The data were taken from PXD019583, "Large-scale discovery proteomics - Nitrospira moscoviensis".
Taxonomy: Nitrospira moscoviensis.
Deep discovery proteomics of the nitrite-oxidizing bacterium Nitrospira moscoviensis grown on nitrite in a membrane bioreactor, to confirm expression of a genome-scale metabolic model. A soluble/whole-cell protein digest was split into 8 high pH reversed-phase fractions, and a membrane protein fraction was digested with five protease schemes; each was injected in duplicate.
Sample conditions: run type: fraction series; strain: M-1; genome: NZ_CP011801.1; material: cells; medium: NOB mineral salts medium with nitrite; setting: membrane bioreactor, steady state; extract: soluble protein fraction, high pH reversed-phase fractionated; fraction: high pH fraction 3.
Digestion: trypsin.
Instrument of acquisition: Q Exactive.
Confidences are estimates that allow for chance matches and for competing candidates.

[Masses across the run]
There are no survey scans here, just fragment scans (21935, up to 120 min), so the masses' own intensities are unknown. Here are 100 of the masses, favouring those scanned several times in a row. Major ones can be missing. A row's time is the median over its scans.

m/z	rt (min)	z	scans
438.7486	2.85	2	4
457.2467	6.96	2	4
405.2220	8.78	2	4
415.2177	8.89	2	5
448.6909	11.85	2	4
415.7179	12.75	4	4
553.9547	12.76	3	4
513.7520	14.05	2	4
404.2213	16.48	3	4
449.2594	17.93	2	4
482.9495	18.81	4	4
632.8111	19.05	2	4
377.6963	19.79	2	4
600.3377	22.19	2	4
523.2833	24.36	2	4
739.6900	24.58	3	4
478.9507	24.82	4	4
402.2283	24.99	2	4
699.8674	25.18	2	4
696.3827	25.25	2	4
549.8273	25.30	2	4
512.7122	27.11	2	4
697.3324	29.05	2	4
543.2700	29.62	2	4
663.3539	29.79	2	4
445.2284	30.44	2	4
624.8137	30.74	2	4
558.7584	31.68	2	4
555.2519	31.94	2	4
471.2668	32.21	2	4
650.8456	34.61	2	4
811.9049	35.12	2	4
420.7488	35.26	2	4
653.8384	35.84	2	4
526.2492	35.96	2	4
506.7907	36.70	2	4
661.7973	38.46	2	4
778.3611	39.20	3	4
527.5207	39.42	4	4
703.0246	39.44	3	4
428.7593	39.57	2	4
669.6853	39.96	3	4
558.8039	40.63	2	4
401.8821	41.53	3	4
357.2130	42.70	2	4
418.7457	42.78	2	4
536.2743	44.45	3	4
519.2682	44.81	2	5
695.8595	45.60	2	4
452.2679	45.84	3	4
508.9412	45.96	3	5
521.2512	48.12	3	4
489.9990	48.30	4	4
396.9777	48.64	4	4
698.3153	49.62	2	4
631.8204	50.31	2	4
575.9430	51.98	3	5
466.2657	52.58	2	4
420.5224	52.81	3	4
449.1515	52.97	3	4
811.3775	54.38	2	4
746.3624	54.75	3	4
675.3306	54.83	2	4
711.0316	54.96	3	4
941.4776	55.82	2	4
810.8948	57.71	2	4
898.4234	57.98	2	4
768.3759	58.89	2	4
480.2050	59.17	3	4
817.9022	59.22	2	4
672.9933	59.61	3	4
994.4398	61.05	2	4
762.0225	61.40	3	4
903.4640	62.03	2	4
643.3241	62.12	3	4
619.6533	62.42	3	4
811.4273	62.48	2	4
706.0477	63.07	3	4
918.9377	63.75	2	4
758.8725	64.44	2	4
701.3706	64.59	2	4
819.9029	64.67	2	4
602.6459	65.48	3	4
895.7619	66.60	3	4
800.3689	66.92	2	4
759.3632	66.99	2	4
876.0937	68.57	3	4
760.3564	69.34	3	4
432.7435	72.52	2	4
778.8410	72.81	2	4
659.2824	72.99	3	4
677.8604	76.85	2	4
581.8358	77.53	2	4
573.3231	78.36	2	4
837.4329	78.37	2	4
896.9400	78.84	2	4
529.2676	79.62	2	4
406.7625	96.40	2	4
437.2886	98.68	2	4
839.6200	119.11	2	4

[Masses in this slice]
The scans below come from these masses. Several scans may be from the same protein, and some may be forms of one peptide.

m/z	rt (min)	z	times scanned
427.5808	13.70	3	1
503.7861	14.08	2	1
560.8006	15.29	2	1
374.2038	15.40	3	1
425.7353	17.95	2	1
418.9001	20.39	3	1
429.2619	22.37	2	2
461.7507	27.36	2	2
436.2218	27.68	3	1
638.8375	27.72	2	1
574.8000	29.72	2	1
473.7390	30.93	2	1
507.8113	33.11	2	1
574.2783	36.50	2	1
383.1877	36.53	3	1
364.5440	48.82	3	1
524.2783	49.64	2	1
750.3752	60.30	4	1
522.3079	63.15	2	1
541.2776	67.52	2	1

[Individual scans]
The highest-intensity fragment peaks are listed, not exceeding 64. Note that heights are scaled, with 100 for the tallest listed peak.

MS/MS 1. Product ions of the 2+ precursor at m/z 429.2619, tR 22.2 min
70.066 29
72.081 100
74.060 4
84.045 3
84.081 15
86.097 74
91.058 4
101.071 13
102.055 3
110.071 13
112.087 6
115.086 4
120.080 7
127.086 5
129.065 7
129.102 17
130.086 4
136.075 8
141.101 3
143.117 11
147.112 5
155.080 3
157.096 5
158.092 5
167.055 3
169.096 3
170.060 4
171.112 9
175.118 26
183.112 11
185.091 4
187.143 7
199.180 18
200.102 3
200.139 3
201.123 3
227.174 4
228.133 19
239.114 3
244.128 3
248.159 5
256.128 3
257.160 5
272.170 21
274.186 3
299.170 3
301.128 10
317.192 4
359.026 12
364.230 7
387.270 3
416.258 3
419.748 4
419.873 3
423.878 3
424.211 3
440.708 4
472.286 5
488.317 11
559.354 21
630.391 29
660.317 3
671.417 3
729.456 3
Peptide: GAVAATIVR
Posterior probability: 99%
Runners-up: none close
Fragment assignments:
72.081,V immonium
74.060,T immonium
86.097,L/I immonium
101.071,a(2)
112.087,R-NH3 immonium
129.065,b(2)
143.117,int(AV-CO)
158.092,y(1)-NH3
171.112,int(AV)
175.118,y(1)
200.139,a(3)
228.133,b(3)
244.128,int(AAT)
257.160,y(2)-NH3
274.186,y(2)
299.170,b(4)
387.270,y(3)
488.317,y(4)
559.354,y(5)
630.391,y(6)
729.456,y(7)

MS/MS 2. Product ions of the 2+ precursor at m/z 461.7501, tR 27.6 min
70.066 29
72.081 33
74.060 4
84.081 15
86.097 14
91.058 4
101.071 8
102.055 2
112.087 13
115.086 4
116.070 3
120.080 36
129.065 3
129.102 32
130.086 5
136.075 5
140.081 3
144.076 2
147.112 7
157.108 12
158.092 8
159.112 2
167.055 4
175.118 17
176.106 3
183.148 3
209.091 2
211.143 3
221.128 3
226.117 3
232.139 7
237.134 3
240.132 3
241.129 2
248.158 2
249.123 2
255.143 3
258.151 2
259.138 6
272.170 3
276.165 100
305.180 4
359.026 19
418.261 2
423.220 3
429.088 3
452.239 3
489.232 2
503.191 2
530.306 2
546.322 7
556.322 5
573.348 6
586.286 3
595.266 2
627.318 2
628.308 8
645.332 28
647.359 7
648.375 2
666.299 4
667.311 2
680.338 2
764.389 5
Peptide: GAFTGAIGTK
Posterior probability: 99%
Runners-up: none close
Fragment assignments:
74.060,T immonium
84.081,K-NH3 immonium
86.097,L/I immonium
101.071,a(2)
120.080,F immonium
129.065,b(2)
129.102,y(1)-H2O
130.086,y(1)-NH3
147.112,y(1)
248.158,y(2)
305.180,y(3)
418.261,y(4)
546.322,y(6)

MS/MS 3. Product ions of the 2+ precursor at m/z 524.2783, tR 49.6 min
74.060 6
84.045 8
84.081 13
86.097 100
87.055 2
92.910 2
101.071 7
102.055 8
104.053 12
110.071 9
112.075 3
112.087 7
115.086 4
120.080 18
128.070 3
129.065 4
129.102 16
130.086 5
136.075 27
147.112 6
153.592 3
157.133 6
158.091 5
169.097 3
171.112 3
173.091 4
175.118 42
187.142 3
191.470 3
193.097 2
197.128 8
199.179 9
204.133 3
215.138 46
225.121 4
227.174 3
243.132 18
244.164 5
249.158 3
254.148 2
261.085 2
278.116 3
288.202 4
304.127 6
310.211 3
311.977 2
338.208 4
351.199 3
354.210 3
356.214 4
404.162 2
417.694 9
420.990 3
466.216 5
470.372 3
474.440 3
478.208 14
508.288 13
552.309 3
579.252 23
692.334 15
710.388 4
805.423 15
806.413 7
Peptide: EILLTGMDR
Posterior probability: 98%
Runners-up: none close
Fragment assignments:
74.060,T immonium
84.045,E-H2O immonium
86.097,L/I immonium
102.055,a(1)
104.053,M immonium
112.087,R-NH3 immonium
158.091,y(1)-NH3
175.118,y(1)
199.179,int(IL-CO)
215.138,a(2)
225.121,b(2)-H2O
227.174,int(IL)
243.132,b(2)
338.208,b(3)-H2O
356.214,b(3)
404.162,y(3)-NH3
478.208,y(4)
579.252,y(5)
692.334,y(6)
805.423,y(7)

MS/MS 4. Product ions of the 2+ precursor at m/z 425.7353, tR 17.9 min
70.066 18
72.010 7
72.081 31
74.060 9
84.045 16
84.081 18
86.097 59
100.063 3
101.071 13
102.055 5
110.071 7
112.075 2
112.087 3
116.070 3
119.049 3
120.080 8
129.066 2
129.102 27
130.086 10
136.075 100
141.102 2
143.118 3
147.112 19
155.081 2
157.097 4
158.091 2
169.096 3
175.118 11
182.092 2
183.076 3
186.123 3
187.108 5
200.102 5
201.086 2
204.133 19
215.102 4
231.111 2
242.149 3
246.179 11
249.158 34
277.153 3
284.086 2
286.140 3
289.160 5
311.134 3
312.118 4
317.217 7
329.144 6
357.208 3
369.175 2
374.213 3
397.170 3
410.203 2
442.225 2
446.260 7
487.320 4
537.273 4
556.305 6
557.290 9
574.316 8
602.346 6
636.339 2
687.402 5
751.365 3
Peptide: YLQAEVK
Posterior probability: 98%
Runners-up: none close
Fragment assignments:
72.081,V immonium
84.045,E-H2O immonium
84.081,K-NH3 immonium
86.097,L/I immonium
101.071,Q immonium
102.055,E immonium
129.102,y(1)-H2O
130.086,y(1)-NH3
136.075,Y immonium
147.112,y(1)
183.076,int(AE-H2O)
200.102,int(QA)
201.086,int(AE)
242.149,int(LQ)
246.179,y(2)
249.158,a(2)
277.153,b(2)
311.134,int(QAE-H2O)
329.144,int(QAE)
357.208,y(3)-H2O
442.225,int(LQAE)
446.260,y(4)
556.305,y(5)-H2O
557.290,y(5)-NH3
574.316,y(5)
687.402,y(6)
Looks chimeric with: VDVYAQR, charge 2, m/z 425.72; its peaks: y(1) 175.118, b(2) 215.102, y(3) 374.213, y(4) 537.273, y(5) 636.339, y(6) 751.365

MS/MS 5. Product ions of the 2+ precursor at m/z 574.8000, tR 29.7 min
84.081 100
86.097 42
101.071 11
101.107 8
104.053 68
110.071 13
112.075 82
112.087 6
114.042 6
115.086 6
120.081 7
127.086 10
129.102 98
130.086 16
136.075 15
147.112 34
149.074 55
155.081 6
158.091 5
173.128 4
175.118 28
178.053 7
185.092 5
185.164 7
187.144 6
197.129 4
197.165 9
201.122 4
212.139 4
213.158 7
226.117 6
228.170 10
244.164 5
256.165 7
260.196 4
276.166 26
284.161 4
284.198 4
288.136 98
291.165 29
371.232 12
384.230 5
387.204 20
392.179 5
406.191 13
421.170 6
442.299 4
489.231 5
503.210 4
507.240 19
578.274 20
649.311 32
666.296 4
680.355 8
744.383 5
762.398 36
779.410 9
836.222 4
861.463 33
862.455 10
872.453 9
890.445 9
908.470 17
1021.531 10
Peptide: MK(fo)VLAATDGSK
Posterior probability: 65%
Runners-up: (fo)-MKVLAATDGSK (20%)
Fragment assignments for the leading candidate:
84.081,K-NH3 immonium
86.097,L/I immonium
101.107,K immonium
104.053,M immonium
129.102,y(1)-H2O
130.086,y(1)-NH3
147.112,y(1)
185.164,int(VL-CO)
213.158,int(VL)
228.170,int(K(fo)V-CO)
256.165,int(K(fo)V)
284.198,int(VLA)
288.136,b(2)
291.165,y(3)
387.204,b(3)
406.191,y(4)
489.231,y(5)-H2O
507.240,y(5)
578.274,y(6)
649.311,y(7)
744.383,y(8)-H2O
762.398,y(8)
861.463,y(9)

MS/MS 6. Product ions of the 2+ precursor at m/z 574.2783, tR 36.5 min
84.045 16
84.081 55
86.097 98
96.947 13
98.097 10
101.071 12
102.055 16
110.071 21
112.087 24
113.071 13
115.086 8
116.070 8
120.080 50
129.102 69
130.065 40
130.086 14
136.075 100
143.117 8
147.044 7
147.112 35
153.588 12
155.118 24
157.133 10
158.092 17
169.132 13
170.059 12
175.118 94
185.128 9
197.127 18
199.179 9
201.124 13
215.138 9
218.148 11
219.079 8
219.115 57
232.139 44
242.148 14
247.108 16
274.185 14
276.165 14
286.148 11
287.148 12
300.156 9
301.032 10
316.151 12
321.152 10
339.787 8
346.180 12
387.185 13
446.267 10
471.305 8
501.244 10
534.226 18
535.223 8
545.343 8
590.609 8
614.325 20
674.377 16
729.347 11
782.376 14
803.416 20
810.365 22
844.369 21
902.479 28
Peptide: FRDDLYYR
Posterior probability: 99%
Runners-up: none close
Fragment assignments:
86.097,L/I immonium
112.087,R-NH3 immonium
120.080,F immonium
136.075,Y immonium
158.092,y(1)-NH3
175.118,y(1)
287.148,b(2)-NH3
321.152,y(2)-NH3
501.244,y(3)
534.226,b(4)
614.325,y(4)
729.347,y(5)
782.376,a(6)
810.365,b(6)
844.369,y(6)

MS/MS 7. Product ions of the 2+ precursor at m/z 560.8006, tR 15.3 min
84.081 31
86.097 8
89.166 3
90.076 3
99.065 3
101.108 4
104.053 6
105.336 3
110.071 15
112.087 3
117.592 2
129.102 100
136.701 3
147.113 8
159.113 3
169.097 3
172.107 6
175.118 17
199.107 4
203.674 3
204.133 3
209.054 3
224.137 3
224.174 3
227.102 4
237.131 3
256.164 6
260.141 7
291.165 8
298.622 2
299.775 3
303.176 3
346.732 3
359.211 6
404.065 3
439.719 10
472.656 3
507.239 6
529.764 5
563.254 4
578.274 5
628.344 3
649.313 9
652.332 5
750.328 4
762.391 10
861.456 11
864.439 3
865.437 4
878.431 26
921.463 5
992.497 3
Peptide: MKVLAATDGSK
Posterior probability: 99%
Runners-up: none close
Fragment assignments:
84.081,K-NH3 immonium
86.097,L/I immonium
101.108,K immonium
104.053,M immonium
129.102,y(1)-H2O
147.113,y(1)
256.164,int(LAA)
260.141,b(2)
291.165,y(3)
359.211,b(3)
507.239,y(5)
578.274,y(6)
649.313,y(7)
762.391,y(8)
861.456,y(9)

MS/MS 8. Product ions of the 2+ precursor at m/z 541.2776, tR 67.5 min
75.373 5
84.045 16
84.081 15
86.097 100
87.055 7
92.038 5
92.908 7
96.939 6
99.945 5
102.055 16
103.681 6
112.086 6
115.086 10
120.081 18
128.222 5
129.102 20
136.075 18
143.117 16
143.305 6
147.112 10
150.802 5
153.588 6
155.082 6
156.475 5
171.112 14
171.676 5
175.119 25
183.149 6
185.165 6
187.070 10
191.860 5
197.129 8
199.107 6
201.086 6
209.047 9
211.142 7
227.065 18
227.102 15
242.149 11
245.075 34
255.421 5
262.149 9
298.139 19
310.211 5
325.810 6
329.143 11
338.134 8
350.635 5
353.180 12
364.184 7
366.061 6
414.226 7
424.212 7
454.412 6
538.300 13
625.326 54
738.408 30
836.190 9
Peptide: EDVLSYLSR
Posterior probability: 99%
Runners-up: none close
Fragment assignments:
84.045,E-H2O immonium
86.097,L/I immonium
102.055,a(1)
112.086,R-NH3 immonium
136.075,Y immonium
175.119,y(1)
227.065,b(2)-H2O
245.075,b(2)
262.149,y(2)
364.184,int(LSY)
538.300,y(4)
625.326,y(5)
738.408,y(6)

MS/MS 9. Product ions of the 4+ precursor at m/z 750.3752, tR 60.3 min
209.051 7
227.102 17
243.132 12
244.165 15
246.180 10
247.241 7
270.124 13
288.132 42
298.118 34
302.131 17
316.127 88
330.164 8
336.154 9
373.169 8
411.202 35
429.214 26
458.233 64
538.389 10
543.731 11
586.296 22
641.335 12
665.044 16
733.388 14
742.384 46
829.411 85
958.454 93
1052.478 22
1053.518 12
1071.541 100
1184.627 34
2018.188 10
Peptide: no reliable match
Seems to contain ions of: EWIIESGVQPGER, charge 2, m/z 750.38; its peaks: b(2) 316.127, b(3) 429.214, y(4) 458.233, y(5) 586.296, y(7) 742.384, y(8) 829.411, y(9) 958.454, y(10) 1071.541, y(11) 1184.627

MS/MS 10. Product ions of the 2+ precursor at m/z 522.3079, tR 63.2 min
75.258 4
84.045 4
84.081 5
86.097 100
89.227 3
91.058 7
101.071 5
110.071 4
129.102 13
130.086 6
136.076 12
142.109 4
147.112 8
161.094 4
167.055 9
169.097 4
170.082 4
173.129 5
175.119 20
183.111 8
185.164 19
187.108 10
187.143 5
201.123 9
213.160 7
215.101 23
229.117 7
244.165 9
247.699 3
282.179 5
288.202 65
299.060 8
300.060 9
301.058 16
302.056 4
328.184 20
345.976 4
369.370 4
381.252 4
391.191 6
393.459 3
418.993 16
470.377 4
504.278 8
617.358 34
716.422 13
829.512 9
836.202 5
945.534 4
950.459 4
Peptide: VDLVLTDIR
Posterior probability: 99%
Runners-up: none close
Fragment assignments:
86.097,L/I immonium
175.119,y(1)
185.164,int(LV-CO)
187.108,a(2)
201.123,int(DL-CO)
213.160,int(LV)
215.101,b(2)
229.117,int(DL)
288.202,y(2)
328.184,b(3)
504.278,y(4)
617.358,y(5)
716.422,y(6)
829.512,y(7)

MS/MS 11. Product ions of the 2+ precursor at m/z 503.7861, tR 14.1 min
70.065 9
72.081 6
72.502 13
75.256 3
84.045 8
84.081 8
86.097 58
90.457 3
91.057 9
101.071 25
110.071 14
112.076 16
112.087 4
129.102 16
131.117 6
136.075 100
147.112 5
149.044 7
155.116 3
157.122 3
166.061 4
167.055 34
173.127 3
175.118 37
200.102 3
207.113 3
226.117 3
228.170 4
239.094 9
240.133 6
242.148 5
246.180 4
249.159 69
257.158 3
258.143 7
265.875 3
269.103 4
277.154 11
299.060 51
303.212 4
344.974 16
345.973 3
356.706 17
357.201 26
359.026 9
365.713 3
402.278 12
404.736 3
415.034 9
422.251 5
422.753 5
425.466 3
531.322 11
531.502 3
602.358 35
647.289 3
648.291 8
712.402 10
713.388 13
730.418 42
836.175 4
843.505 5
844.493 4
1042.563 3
Compared with scan 4, this peptide measures about 156.10 Da heavier. Recurring here: that scan's b(2). Moved by the same mass: that scan's y(1) to 303.212 (y(2) here), y(2) to 402.278 (y(3) here), y(4) to 602.358 (y(5) here), y(5) to 730.418 (y(6) here), y(6) to 843.505 (y(7) here).
Peptide: YLQAEVKR
Posterior probability: 99%
Runners-up: none close
Fragment assignments:
72.081,V immonium
84.045,E-H2O immonium
84.081,K-NH3 immonium
86.097,L/I immonium
101.071,Q immonium
112.087,R-NH3 immonium
136.075,Y immonium
175.118,y(1)
200.102,int(QA)
228.170,int(VK)
242.148,int(LQ)
249.159,a(2)
257.158,y(4)-H2O^2
277.154,b(2)
303.212,y(2)
356.706,y(6)-H2O^2
357.201,y(6)-NH3^2
365.713,y(6)^2
402.278,y(3)
422.251,y(7)^2
531.322,y(4)
602.358,y(5)
712.402,y(6)-H2O
713.388,y(6)-NH3
730.418,y(6)
843.505,y(7)

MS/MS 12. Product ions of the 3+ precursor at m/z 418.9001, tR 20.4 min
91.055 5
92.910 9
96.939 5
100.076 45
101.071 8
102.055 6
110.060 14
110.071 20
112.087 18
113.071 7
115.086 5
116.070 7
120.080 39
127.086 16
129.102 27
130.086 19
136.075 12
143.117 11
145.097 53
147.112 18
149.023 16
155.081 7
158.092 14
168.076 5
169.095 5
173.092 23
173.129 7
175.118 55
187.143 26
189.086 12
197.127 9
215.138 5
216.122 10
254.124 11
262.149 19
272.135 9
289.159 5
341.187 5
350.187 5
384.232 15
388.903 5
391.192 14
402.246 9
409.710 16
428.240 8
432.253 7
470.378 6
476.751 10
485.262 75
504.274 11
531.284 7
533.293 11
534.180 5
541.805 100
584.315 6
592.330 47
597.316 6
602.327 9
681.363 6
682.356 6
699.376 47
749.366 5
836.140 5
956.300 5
Peptide: ATLNRPAEINR
Posterior probability: 99%
Runners-up: none close
Fragment assignments:
102.055,E immonium
112.087,R-NH3 immonium
145.097,a(2)
155.081,b(2)-H2O
158.092,y(1)-NH3
169.095,int(PA)
173.092,b(2)
175.118,y(1)
187.143,int(TL-CO)
197.127,int(TL-H2O)
215.138,int(TL)
272.135,y(2)-NH3
289.159,y(2)
341.187,y(6)-H2O^2
350.187,y(6)^2
384.232,y(3)-H2O
402.246,y(3)
428.240,y(7)^2
476.751,y(8)-NH3^2
485.262,y(8)^2
531.284,y(4)
533.293,y(9)-NH3^2
541.805,y(9)^2
584.315,y(5)-H2O
592.330,y(10)^2
602.327,y(5)
681.363,y(6)-H2O
682.356,y(6)-NH3
699.376,y(6)

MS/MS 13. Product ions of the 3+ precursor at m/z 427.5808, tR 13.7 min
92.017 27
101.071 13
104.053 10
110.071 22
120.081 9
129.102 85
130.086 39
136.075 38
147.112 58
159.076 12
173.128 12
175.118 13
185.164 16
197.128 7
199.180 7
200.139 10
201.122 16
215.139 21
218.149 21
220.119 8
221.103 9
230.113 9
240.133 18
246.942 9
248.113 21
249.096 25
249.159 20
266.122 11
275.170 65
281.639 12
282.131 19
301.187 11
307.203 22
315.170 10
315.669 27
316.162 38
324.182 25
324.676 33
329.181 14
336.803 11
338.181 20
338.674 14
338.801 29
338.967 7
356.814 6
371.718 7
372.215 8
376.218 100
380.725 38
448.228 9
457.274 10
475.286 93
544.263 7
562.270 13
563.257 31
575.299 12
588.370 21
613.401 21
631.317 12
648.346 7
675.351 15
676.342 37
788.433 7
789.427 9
Peptide: QHKADLIVTGAK
Posterior probability: 99%
Runners-up: none close
Fragment assignments:
101.071,a(1)
110.071,H immonium
129.102,y(1)-H2O
130.086,y(1)-NH3
147.112,y(1)
159.076,int(TG)
200.139,y(2)-H2O
201.122,y(2)-NH3
218.149,y(2)
230.113,int(TGA)
248.113,b(2)-H2O
249.096,b(2)-NH3
266.122,b(2)
275.170,y(3)
281.639,b(5)-H2O^2
282.131,b(5)-NH3^2
329.181,int(VTGA)
338.181,b(6)-H2O^2
338.674,b(6)-NH3^2
376.218,y(4)
448.228,b(4)-NH3
457.274,y(5)-H2O
475.286,y(5)
562.270,b(5)-H2O
563.257,b(5)-NH3
588.370,y(6)
675.351,b(6)-H2O
676.342,b(6)-NH3
788.433,b(7)-H2O
789.427,b(7)-NH3

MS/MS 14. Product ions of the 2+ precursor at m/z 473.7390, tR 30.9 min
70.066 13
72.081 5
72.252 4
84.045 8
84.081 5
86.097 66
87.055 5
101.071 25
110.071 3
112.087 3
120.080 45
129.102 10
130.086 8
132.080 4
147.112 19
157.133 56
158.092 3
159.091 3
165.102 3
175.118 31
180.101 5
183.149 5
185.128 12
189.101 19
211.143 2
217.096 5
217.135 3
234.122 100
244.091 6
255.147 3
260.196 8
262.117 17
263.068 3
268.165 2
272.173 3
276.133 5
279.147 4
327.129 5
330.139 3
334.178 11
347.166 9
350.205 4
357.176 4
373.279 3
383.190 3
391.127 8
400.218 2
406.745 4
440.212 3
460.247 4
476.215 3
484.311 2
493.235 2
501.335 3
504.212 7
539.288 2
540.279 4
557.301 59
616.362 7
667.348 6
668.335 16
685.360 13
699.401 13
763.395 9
Peptide: QDLGFGGPR
Posterior probability: 85%
Runners-up: none close
Fragment assignments:
70.066,P immonium
84.045,Q-NH3 immonium
86.097,L/I immonium
101.071,a(1)
112.087,R-NH3 immonium
120.080,F immonium
158.092,y(1)-NH3
175.118,y(1)
244.091,b(2)
255.147,y(2)-NH3
262.117,int(GFG)
272.173,y(2)
357.176,b(3)

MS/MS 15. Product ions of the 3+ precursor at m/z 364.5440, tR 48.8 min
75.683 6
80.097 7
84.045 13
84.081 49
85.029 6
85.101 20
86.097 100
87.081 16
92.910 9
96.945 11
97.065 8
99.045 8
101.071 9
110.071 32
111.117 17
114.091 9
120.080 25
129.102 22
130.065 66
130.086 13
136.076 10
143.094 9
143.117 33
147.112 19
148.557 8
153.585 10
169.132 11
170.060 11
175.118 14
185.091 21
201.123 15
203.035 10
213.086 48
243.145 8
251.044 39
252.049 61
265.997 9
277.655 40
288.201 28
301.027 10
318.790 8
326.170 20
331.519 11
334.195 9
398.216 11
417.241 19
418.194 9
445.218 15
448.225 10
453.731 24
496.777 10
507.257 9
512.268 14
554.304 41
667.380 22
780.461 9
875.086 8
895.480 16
Peptide: VPDIIHELR
Posterior probability: 99%
Runners-up: none close
Fragment assignments:
84.045,E-H2O immonium
86.097,L/I immonium
110.071,H immonium
169.132,a(2)
175.118,y(1)
277.655,y(4)^2
288.201,y(2)
326.170,int(PDI)
331.519,y(8)^3
334.195,y(5)^2
417.241,y(3)
496.777,y(8)^2
554.304,y(4)
667.380,y(5)
780.461,y(6)
895.480,y(7)

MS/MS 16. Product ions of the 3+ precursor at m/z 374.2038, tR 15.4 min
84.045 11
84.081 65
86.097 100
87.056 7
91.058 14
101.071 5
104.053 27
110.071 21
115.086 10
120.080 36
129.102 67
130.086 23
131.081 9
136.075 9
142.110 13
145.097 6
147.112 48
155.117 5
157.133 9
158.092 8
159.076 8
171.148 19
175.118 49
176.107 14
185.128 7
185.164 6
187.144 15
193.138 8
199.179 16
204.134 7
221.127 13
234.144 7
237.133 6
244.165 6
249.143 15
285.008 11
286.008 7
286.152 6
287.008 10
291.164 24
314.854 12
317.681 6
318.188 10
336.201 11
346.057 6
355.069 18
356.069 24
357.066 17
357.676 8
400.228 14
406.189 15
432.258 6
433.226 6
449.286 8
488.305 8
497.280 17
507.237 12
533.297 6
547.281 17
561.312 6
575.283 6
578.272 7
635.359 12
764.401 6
The same neutral mass as scan 7, at another charge and at about the same time. Recurring here: that scan's y(1), y(3), y(5) and y(6).
Peptide: MKVLAATDGSK
Posterior probability: 99%
Runners-up: none close
Fragment assignments:
84.081,K-NH3 immonium
86.097,L/I immonium
104.053,M immonium
129.102,y(1)-H2O
130.086,y(1)-NH3
147.112,y(1)
234.144,y(2)
291.164,y(3)
406.189,y(4)
507.237,y(5)
578.272,y(6)

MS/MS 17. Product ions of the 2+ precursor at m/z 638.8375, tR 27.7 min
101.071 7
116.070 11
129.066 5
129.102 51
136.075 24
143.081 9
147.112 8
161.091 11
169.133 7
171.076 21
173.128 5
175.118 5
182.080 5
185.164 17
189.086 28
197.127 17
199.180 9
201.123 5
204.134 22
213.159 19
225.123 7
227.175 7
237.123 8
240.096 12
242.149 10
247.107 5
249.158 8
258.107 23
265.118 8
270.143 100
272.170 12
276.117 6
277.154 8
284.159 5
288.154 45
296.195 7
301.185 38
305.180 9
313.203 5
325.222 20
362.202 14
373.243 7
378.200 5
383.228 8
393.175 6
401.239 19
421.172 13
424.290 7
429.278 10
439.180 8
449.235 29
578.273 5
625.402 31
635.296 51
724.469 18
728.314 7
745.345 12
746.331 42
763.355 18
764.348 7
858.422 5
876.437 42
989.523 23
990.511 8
Peptide: STVLLQGESGTGK
Posterior probability: 99%
Runners-up: none close
Fragment assignments:
101.071,Q immonium
129.102,y(1)-H2O
147.112,y(1)
161.091,a(2)
171.076,b(2)-H2O
173.128,int(TV-CO)
185.164,int(VL-CO)
189.086,b(2)
199.180,int(LL-CO)
201.123,int(TV)
204.134,y(2)
213.159,int(VL)
227.175,int(LL)
242.149,int(LQ)
270.143,b(3)-H2O
288.154,b(3)
305.180,y(3)
362.202,y(4)
373.243,a(4)
383.228,b(4)-H2O
401.239,b(4)
449.235,y(5)
578.273,y(6)
635.296,y(7)
745.345,y(8)-H2O
746.331,y(8)-NH3
763.355,y(8)
858.422,y(9)-H2O
876.437,y(9)
989.523,y(10)
Looks chimeric with: SSTYIVPVKPGK, charge 2, m/z 638.37; its peaks: b(3) 276.117, y(3) 301.185, y(4) 429.278, b(4) 439.180, y(6) 625.402, y(7) 724.469

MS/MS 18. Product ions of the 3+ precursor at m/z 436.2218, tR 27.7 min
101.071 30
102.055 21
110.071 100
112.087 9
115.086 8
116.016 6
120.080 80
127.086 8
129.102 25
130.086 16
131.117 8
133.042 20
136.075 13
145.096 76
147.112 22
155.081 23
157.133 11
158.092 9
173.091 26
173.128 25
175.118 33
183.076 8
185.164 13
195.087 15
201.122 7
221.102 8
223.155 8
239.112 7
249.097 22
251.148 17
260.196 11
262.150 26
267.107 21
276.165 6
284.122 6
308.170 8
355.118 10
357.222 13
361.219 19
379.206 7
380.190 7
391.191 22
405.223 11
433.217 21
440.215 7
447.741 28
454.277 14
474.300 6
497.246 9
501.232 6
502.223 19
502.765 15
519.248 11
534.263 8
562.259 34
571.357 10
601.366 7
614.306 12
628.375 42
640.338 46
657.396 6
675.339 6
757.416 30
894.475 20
Peptide: SLRPADFQESR at M+1
Posterior probability: 99%
Runners-up: none close
Fragment assignments:
101.071,Q immonium
102.055,E immonium
112.087,R-NH3 immonium
120.080,F immonium
158.092,y(1)-NH3
173.128,a(2)
175.118,y(1)
201.122,b(2)
262.150,y(2)
284.122,int(PAD)
357.222,b(3)
391.191,y(3)
454.277,b(4)
502.223,y(4)-NH3
519.248,y(4)
640.338,b(6)

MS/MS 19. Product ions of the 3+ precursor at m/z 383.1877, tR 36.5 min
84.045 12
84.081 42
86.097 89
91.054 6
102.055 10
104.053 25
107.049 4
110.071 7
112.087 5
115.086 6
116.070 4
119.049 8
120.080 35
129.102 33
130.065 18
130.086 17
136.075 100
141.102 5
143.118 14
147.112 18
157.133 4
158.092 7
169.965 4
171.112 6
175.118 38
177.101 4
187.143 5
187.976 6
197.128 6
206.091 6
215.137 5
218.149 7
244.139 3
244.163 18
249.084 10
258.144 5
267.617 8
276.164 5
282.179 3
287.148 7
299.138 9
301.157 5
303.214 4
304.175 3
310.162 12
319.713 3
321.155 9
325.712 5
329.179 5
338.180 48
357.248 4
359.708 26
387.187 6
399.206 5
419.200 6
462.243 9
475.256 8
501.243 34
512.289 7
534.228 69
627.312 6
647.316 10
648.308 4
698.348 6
Same neutral mass as scan 6, in a different charge state and at about the same time. Shared peaks include that scan's b(4), y(1) and y(3).
Peptide: FRDDLYYR
Posterior probability: 99%
Runners-up: none close
Fragment assignments:
86.097,L/I immonium
112.087,R-NH3 immonium
120.080,F immonium
136.075,Y immonium
158.092,y(1)-NH3
175.118,y(1)
267.617,b(4)^2
287.148,b(2)-NH3
304.175,b(2)
321.155,y(2)-NH3
338.180,y(2)
419.200,b(3)
501.243,y(3)
534.228,b(4)
647.316,b(5)

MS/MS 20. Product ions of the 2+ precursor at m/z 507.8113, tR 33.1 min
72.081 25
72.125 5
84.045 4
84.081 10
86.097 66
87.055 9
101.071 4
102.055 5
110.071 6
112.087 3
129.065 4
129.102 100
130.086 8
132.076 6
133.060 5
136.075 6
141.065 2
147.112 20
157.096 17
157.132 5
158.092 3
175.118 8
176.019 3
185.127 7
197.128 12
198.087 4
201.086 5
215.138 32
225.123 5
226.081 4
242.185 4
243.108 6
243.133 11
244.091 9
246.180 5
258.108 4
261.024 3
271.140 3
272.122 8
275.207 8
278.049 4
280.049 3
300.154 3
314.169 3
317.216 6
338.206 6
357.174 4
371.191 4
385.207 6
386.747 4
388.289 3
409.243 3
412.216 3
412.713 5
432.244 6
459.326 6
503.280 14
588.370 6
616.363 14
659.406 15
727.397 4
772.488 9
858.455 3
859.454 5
Peptide: ELLAEALKK
Posterior probability: 99%
Runners-up: none close
Fragment assignments:
84.045,E-H2O immonium
84.081,K-NH3 immonium
86.097,L/I immonium
102.055,a(1)
129.102,y(1)-H2O
130.086,y(1)-NH3
147.112,y(1)
215.138,a(2)
225.123,b(2)-H2O
243.133,b(2)
272.122,int(AEA)
275.207,y(2)
314.169,int(LAE)
338.206,b(3)-H2O
385.207,int(LAEA)
386.747,y(7)^2
388.289,y(3)
409.243,b(4)-H2O
459.326,y(4)
588.370,y(5)
659.406,y(6)
772.488,y(7)
Looks chimeric with: GVNQLADAVK, charge 2, m/z 507.78; its peaks: b(2) 157.096, y(2) 246.180, b(3) 271.140, y(3) 317.216, y(4) 432.244, y(5) 503.280, y(6) 616.363

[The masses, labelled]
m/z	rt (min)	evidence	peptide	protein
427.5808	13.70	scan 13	QHKADLIVTGAK	Putative Universal stress protein UspA (A0A0K2GH77)
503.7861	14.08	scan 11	YLQAEVKR	Putative Universal stress protein UspA (A0A0K2GH77)
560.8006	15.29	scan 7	MKVLAATDGSK	Putative Universal stress protein UspA (A0A0K2GH77)
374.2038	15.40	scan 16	MKVLAATDGSK	Putative Universal stress protein UspA (A0A0K2GH77)
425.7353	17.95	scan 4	YLQAEVK	Putative Universal stress protein UspA (A0A0K2GH77)
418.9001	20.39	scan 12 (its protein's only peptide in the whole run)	ATLNRPAEINR	devS (rests on one peptide)
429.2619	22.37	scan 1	GAVAATIVR	Putative Universal stress protein UspA (A0A0K2GH77)
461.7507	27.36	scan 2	GAFTGAIGTK	atoC
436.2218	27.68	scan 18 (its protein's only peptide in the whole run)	SLRPADFQESR at M+1	devS (rests on one peptide)
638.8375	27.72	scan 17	STVLLQGESGTGK	atoC
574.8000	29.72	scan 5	MK(fo)VLAATDGSK (site uncertain)	Putative Universal stress protein UspA (A0A0K2GH77)
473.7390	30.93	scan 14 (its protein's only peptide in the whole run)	QDLGFGGPR	Outer membrane protein (A0A0K2GDC3) (rests on one peptide)
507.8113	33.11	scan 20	ELLAEALKK	atoC
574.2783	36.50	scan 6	FRDDLYYR	atoC
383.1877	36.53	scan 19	FRDDLYYR	atoC
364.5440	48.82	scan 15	VPDIIHELR	UDP-glucose/GDP-mannose dehydrogenase family protein (A0A0K2GGL3)
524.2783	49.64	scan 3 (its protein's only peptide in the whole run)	EILLTGMDR	Glycosyltransferase 2-like domain-containing protein (A0A0K2GG15) (rests on one peptide)
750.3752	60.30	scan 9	unknown	-
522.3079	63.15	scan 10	VDLVLTDIR	atoC
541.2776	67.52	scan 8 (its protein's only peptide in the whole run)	EDVLSYLSR	tilS (rests on one peptide)

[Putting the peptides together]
- Scans 1, 4, 5, 7, 11, 13 and 16: 5 peptides of Putative Universal stress protein UspA (NITMOv2_3819, A0A0K2GH77). These scans cover residues 1-11, 58-65, 95-103 and 245-256 of its 285 residues.
- Scans 2, 6, 10, 17, 19 and 20: 5 peptides of Acetoacetate metabolism regulatory protein AtoC (atoC, A0A0K2G9H9). These scans cover residues 17-25, 48-56, 166-178, 219-228 and 297-304 of its 467 residues.
- Scans 12 and 18: 2 peptides of CRISPR-associated protein Cas5/DevS (devS, A0A0K2GAG9). These scans cover residues 121-131 and 149-159 of its 209 residues.